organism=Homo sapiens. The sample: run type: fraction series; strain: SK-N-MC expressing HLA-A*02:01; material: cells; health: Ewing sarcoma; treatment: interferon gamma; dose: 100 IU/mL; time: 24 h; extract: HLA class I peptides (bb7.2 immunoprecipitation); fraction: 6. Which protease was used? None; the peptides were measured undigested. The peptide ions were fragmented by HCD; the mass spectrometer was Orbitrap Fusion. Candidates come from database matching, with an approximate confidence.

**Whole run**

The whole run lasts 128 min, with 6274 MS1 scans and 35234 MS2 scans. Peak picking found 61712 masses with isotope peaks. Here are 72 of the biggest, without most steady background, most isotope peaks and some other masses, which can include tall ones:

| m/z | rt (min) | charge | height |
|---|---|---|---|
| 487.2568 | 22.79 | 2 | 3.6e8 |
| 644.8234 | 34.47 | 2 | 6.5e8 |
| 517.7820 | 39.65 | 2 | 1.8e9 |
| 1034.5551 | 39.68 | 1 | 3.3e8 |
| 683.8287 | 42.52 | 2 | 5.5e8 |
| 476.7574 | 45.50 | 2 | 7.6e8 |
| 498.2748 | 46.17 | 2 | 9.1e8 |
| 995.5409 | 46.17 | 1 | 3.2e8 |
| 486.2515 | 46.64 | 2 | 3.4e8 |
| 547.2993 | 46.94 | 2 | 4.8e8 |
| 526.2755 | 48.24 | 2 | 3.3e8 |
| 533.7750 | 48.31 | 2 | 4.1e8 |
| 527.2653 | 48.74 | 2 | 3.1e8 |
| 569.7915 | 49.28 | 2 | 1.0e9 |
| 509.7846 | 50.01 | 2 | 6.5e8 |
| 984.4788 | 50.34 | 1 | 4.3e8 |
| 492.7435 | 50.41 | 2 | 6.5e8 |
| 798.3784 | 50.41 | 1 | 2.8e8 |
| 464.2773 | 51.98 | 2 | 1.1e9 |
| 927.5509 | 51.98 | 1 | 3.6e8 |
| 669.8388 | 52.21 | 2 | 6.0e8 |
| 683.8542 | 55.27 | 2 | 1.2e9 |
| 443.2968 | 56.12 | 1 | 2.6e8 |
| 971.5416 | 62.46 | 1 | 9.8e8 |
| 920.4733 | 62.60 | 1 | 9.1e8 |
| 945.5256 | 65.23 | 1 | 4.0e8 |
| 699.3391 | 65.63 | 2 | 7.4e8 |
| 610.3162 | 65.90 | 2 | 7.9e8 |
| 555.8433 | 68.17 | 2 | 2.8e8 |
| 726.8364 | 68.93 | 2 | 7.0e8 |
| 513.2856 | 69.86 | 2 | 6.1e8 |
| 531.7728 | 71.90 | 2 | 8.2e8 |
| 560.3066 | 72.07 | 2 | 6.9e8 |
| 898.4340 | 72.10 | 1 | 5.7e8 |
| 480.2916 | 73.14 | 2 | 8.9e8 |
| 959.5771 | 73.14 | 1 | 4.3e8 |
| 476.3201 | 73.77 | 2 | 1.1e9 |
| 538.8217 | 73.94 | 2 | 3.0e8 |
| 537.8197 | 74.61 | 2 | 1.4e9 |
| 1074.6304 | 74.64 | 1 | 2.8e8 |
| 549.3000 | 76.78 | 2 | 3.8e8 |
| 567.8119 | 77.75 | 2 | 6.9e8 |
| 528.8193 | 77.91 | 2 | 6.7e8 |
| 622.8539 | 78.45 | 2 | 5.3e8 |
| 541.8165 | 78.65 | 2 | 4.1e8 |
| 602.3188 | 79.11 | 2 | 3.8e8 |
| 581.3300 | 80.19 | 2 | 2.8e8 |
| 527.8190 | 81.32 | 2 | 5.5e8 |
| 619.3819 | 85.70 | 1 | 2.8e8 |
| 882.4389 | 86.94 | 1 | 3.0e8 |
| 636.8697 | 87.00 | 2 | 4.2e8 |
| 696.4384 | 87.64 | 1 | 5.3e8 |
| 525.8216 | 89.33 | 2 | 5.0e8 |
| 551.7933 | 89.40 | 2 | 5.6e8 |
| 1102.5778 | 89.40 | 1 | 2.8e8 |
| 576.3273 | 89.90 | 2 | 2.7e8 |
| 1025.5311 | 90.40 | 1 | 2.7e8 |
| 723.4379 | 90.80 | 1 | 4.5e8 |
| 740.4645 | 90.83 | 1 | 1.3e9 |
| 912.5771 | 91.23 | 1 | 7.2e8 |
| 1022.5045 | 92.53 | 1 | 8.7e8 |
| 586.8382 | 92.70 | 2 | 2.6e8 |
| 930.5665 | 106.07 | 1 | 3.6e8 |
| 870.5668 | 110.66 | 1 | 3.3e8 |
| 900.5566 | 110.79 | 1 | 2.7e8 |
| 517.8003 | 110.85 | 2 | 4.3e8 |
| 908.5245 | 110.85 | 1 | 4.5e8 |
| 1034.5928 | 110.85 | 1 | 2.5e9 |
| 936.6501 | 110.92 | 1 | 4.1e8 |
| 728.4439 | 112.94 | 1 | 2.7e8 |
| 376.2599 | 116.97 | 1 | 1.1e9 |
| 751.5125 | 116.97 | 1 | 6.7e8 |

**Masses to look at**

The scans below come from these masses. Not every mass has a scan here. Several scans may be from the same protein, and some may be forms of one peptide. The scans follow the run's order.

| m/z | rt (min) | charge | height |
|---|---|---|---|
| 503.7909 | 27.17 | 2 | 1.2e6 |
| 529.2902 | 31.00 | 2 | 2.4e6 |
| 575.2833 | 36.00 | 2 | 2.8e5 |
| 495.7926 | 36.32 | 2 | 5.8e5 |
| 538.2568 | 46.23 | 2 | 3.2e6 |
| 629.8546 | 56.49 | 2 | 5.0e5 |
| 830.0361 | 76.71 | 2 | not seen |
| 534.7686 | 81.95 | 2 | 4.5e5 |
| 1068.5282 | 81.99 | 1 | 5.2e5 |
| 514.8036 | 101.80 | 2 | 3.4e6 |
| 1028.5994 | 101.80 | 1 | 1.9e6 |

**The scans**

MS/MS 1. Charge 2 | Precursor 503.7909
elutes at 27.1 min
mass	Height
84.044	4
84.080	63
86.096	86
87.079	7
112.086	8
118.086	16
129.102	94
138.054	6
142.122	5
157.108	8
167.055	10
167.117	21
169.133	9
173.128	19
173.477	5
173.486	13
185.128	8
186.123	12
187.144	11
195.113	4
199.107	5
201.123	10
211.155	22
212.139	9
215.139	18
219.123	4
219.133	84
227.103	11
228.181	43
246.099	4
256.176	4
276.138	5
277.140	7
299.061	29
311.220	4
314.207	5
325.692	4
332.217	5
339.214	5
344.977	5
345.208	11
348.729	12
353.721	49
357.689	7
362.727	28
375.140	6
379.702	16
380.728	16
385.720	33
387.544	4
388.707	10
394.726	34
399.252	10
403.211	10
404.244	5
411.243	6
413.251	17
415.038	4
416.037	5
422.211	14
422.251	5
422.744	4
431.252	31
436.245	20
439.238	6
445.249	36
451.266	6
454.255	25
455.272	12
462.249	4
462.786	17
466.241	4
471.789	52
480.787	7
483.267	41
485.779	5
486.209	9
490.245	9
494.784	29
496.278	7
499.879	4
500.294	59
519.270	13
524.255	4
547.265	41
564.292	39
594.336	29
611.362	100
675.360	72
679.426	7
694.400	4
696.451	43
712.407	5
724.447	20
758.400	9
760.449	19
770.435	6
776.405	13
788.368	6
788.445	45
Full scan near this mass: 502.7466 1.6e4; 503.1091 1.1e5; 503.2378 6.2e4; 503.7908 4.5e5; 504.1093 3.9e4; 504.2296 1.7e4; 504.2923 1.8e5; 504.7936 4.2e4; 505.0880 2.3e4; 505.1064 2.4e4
Assigned peaks:
84.080  Imm-K-NH3
86.096  Imm-L/I
112.086  Imm-R-NH3
118.086  y1
201.123  y2-H2O
219.133  y2
228.181  a2
256.176  b2
314.207  y3-H2O
332.217  y3
339.214  b3-CH4SO
385.720  b7-H2O(2+)
394.726  b7(2+)
403.211  b3
436.245  b8-H2O(2+)
445.249  b8(2+)
462.249  a4
471.789  prec-CH4SO(2+)
483.267  b5-CH4SO
490.245  b4
494.784  prec-H2O(2+)
519.270  a5
547.265  b5
611.362  b6-CH4SO
675.360  b6
724.447  b7-CH4SO
760.449  a7
770.435  b7-H2O
788.445  b7
Putative IDs:
* RVM[Oxidation]SGKLTV [99%]
From: Kinesin-like protein KIF11 (KIF11, P52732)

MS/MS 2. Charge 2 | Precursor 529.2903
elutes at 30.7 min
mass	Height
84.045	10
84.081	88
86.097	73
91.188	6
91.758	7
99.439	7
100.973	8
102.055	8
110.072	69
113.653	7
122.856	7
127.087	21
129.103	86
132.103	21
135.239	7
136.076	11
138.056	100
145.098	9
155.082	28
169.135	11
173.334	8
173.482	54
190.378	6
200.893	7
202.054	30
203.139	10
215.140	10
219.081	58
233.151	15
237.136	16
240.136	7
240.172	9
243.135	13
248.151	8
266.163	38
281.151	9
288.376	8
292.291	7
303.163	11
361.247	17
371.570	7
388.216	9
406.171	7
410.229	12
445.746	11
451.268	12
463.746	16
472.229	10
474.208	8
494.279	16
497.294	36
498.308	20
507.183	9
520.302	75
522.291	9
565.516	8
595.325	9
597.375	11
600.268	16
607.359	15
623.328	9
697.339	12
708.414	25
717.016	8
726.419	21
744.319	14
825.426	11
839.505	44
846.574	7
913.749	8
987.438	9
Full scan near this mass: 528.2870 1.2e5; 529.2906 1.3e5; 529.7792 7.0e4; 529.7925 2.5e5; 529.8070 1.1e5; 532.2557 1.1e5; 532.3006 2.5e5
Assigned peaks:
84.045  Imm-E-H2O
84.081  Imm-K-NH3
86.097  Imm-L/I
102.055  Imm-E
110.072  Imm-H
132.103  y1
155.082  b2-CH4SO
215.140  y2-H2O
219.081  b2
233.151  y2
361.247  y3
463.746  b8(2+)
494.279  int EVHK
497.294  prec-CH4SO(2+)
498.308  y4
597.375  y5
697.339  b6
708.414  y6-H2O
726.419  y6
839.505  y7
Putative IDs:
* AM[Oxidation]LEVHKTL [99%]
From: Kinesin-like protein KIF11 (KIF11, P52732)

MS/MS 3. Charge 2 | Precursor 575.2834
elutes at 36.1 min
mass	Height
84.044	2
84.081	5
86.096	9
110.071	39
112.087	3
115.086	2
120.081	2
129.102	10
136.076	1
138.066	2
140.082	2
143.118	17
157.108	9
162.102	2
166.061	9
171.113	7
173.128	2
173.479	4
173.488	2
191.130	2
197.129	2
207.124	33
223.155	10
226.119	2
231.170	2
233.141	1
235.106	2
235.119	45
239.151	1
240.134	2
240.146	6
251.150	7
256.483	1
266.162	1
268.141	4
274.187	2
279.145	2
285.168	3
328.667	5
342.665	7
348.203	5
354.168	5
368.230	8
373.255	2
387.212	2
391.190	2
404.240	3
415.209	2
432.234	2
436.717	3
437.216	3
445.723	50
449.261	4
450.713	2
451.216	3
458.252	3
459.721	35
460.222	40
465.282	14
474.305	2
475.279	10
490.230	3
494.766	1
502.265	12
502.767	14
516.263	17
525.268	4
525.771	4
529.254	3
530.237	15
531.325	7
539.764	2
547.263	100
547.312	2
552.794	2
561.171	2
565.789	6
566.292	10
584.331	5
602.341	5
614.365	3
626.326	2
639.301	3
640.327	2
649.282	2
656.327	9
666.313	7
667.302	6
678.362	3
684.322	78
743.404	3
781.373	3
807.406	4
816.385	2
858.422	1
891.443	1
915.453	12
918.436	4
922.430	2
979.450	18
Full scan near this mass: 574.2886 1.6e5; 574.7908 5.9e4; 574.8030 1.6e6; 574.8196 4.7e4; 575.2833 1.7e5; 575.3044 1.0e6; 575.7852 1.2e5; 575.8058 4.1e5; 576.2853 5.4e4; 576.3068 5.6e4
Assigned peaks:
84.044  Imm-E-H2O
112.087  Imm-R-NH3
143.118  a2
171.113  b2
274.187  y2
373.255  y3
474.305  y4
490.230  y9(2+)
531.325  y5
539.764  y10(2+)
614.365  y6-CH4SO
678.362  y6
743.404  y7-CH4SO
807.406  y7
915.453  y9-CH4SO
922.430  y8
979.450  y9
Putative IDs:
* AVGDEM[Oxidation]GTVRV [90%]
From: Serine/threonine-protein kinase 4 (STK4, Q13043)
Likely also present: RQFDHPHIV, 2+, precursor 574.80. Ions: y2 231.170, b2 285.168, y3 368.230, b3 432.234, y4 465.282, b4 547.263, y5 602.341, b5 684.322, b6 781.373, b7 918.436

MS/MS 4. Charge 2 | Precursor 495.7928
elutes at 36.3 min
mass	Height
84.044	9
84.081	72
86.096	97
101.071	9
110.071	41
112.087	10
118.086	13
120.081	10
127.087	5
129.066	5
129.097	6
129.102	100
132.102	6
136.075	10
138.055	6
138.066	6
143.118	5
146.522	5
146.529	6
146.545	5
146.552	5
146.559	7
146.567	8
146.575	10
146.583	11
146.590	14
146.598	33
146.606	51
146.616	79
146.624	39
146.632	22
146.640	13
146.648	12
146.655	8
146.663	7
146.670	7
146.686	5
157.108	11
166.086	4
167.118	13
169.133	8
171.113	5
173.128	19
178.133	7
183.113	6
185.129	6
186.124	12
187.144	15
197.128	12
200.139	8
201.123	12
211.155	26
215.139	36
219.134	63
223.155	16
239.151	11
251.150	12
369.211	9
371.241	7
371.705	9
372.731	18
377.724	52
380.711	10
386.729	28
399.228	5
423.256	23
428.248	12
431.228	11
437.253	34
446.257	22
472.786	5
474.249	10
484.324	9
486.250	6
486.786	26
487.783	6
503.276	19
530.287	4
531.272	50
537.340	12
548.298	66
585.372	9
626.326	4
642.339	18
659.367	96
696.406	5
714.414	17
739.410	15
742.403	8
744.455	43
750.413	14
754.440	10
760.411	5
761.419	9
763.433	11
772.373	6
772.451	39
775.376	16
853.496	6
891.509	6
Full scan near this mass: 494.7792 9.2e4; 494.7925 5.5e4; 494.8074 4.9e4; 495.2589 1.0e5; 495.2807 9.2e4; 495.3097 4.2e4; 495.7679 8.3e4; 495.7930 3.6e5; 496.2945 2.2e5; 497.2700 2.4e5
Compared with scan 1, this peptide measures about 16.00 Da lighter. The peaks in common include scan 1's y1 and y2. Shifted by that mass, divided by the ion's charge: that scan's b4 to 474.249, b5 to 531.272, b6 to 659.367, b7 to 772.451, b7(2+) to 386.729.
Assigned peaks:
84.081  Imm-K-NH3
86.096  Imm-L/I
112.087  Imm-R-NH3
118.086  y1
201.123  y2-H2O
219.134  y2
239.151  b2-NH3
369.211  b3-H2O
377.724  b7-H2O(2+)
386.729  b7(2+)
428.248  b8-H2O(2+)
437.253  b8(2+)
446.257  a4
474.249  b4
486.786  prec-H2O(2+)
503.276  a5
531.272  b5
642.339  b6-NH3
659.367  b6
744.455  a7
754.440  b7-H2O
772.451  b7
Putative IDs:
* RVMSGKLTV [98%]
From: Kinesin-like protein KIF11 (KIF11, P52732)

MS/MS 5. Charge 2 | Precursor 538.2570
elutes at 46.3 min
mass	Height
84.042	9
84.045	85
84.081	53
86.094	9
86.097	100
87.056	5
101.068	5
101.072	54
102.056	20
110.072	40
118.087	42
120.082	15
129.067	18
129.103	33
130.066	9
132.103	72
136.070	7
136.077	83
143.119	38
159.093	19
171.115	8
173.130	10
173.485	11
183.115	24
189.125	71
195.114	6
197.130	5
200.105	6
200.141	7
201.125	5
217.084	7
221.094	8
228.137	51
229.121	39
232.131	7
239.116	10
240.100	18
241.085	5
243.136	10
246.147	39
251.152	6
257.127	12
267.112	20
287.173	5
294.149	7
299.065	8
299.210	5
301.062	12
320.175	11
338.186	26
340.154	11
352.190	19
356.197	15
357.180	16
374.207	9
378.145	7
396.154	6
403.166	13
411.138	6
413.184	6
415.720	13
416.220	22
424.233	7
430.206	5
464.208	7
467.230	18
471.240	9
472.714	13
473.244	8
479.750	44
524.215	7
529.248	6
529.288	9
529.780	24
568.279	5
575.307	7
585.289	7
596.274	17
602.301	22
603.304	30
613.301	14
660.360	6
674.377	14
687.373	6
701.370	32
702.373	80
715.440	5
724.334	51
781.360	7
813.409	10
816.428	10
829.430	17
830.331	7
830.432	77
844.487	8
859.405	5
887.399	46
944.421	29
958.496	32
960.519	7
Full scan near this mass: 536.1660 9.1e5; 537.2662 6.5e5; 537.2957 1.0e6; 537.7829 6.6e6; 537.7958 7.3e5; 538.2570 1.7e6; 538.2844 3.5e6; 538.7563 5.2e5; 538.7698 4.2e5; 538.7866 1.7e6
Assigned peaks:
84.045  Imm-E-H2O
86.097  Imm-L/I
101.072  Imm-Q
102.056  Imm-E
110.072  Imm-H
132.103  y1
136.077  Imm-Y
171.115  y2-H2O
173.130  a2
183.115  b2-H2O
189.125  y2
201.125  b2
320.175  b3-H2O
338.186  b3
352.190  y3
378.145  int HEE-H2O
396.154  int HEE
467.230  b4
472.714  b8(2+)
524.215  int HEEQ
568.279  a5
596.274  b5
724.334  b6
859.405  a7
887.399  b7
944.421  b8
Putative IDs:
* SLHEEQYGL [99%]
From: Nuclear envelope integral membrane protein 2 (NEMP2, A6NFY4)
Likely also present: KASEWVQQV, 2+, precursor 537.78. Ions: y1 118.087, b2 200.141, y2 246.147, b3 287.173, y3 374.207, b4 416.220, b5 602.301, b6 701.370, b7 829.430

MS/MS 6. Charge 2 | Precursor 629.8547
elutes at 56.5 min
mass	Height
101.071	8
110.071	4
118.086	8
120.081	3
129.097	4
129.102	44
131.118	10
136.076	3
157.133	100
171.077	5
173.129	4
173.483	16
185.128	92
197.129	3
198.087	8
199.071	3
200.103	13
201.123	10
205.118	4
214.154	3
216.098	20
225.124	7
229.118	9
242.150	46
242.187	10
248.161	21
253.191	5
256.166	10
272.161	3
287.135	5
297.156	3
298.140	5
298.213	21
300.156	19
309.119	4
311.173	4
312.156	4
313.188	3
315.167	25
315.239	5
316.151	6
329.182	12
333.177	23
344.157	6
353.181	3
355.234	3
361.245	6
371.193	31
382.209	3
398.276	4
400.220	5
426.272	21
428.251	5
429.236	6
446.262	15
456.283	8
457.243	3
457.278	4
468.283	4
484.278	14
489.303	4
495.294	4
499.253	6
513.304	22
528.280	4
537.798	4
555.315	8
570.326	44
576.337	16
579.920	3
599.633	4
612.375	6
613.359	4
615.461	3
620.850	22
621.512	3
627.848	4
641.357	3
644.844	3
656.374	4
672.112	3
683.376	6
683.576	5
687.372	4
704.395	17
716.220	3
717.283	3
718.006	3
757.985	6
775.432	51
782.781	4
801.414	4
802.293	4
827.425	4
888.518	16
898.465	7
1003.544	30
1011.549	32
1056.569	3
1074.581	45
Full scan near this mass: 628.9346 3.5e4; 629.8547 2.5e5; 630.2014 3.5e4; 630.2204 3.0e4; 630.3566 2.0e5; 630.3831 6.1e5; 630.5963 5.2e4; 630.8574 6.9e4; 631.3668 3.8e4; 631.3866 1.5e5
Assigned peaks:
101.071  Imm-Q
157.133  a2
185.128  b2
198.087  int QS-H2O
200.103  int AQ
201.123  int DI-CO
214.154  int QL-CO
216.098  int QS
229.118  int DI
242.150  int QL
242.187  int LK
248.161  y2
256.166  b3
287.135  int AQS
300.156  int LAD
311.173  int SQL-H2O
313.188  int IAQ
329.182  int SQL
344.157  int QSQ
353.181  b4-H2O
361.245  y3
371.193  b4
400.220  int IAQS
456.283  a5
457.243  int QSQL
457.278  int SQLK
484.278  b5
489.303  y4
537.798  y10(2+)
555.315  b6
570.326  b11(2+)
576.337  y5
620.850  prec-H2O(2+)
683.376  b7
687.372  y6-NH3
704.395  y6
775.432  y7
888.518  y8
898.465  b9
1003.544  y9
1011.549  b10
1056.569  y10-H2O
1074.581  y10
Putative IDs:
* ALADIAQSQLKT [99%]
From: Mediator of RNA polymerase II transcription subunit 21 (MED21, Q13503)

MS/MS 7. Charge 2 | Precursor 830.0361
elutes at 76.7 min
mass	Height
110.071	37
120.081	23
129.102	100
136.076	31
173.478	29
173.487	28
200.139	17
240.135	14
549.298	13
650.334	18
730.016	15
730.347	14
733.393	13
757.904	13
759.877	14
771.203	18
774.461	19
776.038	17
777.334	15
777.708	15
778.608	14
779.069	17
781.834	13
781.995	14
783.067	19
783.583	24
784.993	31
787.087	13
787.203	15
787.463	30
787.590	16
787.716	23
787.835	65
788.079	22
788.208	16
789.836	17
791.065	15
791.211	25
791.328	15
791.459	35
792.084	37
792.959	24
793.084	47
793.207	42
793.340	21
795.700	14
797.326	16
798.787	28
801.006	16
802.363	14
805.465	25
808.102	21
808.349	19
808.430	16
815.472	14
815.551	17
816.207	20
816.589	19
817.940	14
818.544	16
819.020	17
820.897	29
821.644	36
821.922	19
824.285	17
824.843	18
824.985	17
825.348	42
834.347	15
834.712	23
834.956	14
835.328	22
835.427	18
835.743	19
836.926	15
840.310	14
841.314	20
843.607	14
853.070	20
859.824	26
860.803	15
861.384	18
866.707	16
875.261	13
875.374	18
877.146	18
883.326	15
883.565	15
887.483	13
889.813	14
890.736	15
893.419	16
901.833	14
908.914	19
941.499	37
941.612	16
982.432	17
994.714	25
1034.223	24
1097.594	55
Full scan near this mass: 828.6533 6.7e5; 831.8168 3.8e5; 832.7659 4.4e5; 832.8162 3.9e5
Assigned peaks: no ion series assigned
Putative IDs: no confident match

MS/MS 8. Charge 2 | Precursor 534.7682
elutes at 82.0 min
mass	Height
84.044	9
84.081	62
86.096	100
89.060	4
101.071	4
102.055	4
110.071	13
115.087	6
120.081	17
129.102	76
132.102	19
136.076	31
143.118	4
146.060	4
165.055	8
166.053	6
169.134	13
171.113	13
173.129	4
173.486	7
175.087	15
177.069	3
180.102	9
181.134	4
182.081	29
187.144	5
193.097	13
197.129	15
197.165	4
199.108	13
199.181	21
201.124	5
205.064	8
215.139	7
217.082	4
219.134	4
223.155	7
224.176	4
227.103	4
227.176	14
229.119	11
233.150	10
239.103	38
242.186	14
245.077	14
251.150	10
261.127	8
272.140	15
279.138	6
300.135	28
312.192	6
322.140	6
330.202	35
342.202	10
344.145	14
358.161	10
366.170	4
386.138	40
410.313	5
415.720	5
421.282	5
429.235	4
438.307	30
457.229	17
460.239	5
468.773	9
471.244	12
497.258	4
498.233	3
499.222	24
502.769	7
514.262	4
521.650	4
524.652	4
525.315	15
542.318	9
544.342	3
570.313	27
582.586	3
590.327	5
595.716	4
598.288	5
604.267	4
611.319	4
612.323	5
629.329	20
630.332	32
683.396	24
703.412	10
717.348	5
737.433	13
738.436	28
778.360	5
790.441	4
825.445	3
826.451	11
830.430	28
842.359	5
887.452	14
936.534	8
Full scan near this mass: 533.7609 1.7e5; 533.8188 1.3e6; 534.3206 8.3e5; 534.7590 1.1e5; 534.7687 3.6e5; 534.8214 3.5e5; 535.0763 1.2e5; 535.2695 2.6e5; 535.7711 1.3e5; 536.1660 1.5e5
Assigned peaks:
84.044  Imm-E-H2O
86.096  Imm-L/I
102.055  Imm-E
136.076  Imm-Y
182.081  y1
199.181  a2
227.176  b2
239.103  y2
322.140  y3-CH4SO
342.202  b3
344.145  int DEV
358.161  int LDE
386.138  y3
457.229  int LDEV
471.244  b4
499.222  y4
502.769  prec-CH4SO(2+)
542.318  a5
570.313  b5
598.288  y5
683.396  b6
778.360  y7-CH4SO
830.430  b7
842.359  y7
887.452  b8
Putative IDs:
* ILDEVIM[Oxidation]GY [99%]
From: Kinesin-like protein KIF11 (KIF11, P52732)

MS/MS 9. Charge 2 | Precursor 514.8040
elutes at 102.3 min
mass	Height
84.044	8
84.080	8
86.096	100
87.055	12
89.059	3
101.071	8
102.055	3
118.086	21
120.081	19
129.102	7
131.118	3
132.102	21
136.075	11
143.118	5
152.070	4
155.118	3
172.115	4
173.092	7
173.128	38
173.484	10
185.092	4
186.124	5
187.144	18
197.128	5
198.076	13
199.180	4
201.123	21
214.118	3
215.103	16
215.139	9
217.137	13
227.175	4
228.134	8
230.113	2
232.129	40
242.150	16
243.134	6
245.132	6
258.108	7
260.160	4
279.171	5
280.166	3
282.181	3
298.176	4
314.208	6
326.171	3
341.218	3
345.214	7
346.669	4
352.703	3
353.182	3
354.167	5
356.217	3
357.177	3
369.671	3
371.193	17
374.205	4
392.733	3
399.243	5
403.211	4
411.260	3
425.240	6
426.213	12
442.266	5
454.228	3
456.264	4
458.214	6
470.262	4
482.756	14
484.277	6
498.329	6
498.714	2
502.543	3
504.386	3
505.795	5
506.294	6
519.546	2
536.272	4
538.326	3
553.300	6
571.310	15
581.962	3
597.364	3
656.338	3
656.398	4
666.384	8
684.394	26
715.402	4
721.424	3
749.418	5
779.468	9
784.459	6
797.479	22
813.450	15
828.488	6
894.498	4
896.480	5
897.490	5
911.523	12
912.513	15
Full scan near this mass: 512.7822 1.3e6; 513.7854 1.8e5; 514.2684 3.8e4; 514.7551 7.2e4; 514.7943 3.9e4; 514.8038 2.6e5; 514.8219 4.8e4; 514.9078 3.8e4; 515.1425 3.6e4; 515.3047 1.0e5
Assigned peaks:
84.044  Imm-E-H2O
86.096  Imm-L/I
87.055  Imm-N
101.071  Imm-Q
102.055  Imm-E
118.086  y1
173.128  a2
199.180  int LI-CO
201.123  b2
214.118  y2-H2O
215.103  y2-NH3
215.139  int EL-CO
227.175  int LI
228.134  int IN
230.113  int QE-CO
232.129  y2
242.150  int LQ
243.134  int EL
258.108  int QE
314.208  b3
341.218  int VLQ
345.214  y3
353.182  int LQE-H2O
356.217  int ELI
371.193  int LQE
425.240  b4-NH3
442.266  b4
470.262  int VLQE
484.277  int LQEL
505.795  prec-H2O(2+)
506.294  prec-NH3(2+)
553.300  b5-H2O
571.310  b5
656.398  a6
666.384  b6-H2O
684.394  b6
715.402  y6
779.468  b7-H2O
797.479  b7
828.488  y7
894.498  b8-NH3
911.523  b8
Putative IDs:
* TVLQELINV [99%]
From: Kinesin-like protein KIF11 (KIF11, P52732)

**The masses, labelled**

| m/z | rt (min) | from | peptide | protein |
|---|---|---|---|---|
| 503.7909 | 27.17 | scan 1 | RVM[Oxidation]SGKLTV | KIF11 |
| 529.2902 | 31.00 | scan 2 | AM[Oxidation]LEVHKTL | KIF11 |
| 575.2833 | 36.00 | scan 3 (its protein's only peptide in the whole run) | AVGDEM[Oxidation]GTVRV | STK4 (rests on one peptide) |
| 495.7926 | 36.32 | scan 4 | RVMSGKLTV | KIF11 |
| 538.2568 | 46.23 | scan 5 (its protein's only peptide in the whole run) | SLHEEQYGL | NEMP2 (rests on one peptide) |
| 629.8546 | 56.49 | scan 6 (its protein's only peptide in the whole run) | ALADIAQSQLKT | MED21 (rests on one peptide) |
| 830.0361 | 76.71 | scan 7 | unknown | - |
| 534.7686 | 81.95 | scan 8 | ILDEVIM[Oxidation]GY | KIF11 |
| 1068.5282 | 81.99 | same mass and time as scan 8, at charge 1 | ILDEVIM[Oxidation]GY | KIF11 |
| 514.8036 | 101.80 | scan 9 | TVLQELINV | KIF11 |
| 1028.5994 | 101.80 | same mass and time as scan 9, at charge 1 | TVLQELINV | KIF11 |

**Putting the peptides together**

- Scans 1, 2, 4, 8 and 9: 4 peptides of Kinesin-like protein KIF11 (KIF11, P52732). These scans cover residues 89-97, 406-414, 558-566 and 619-627 of its 1056 residues.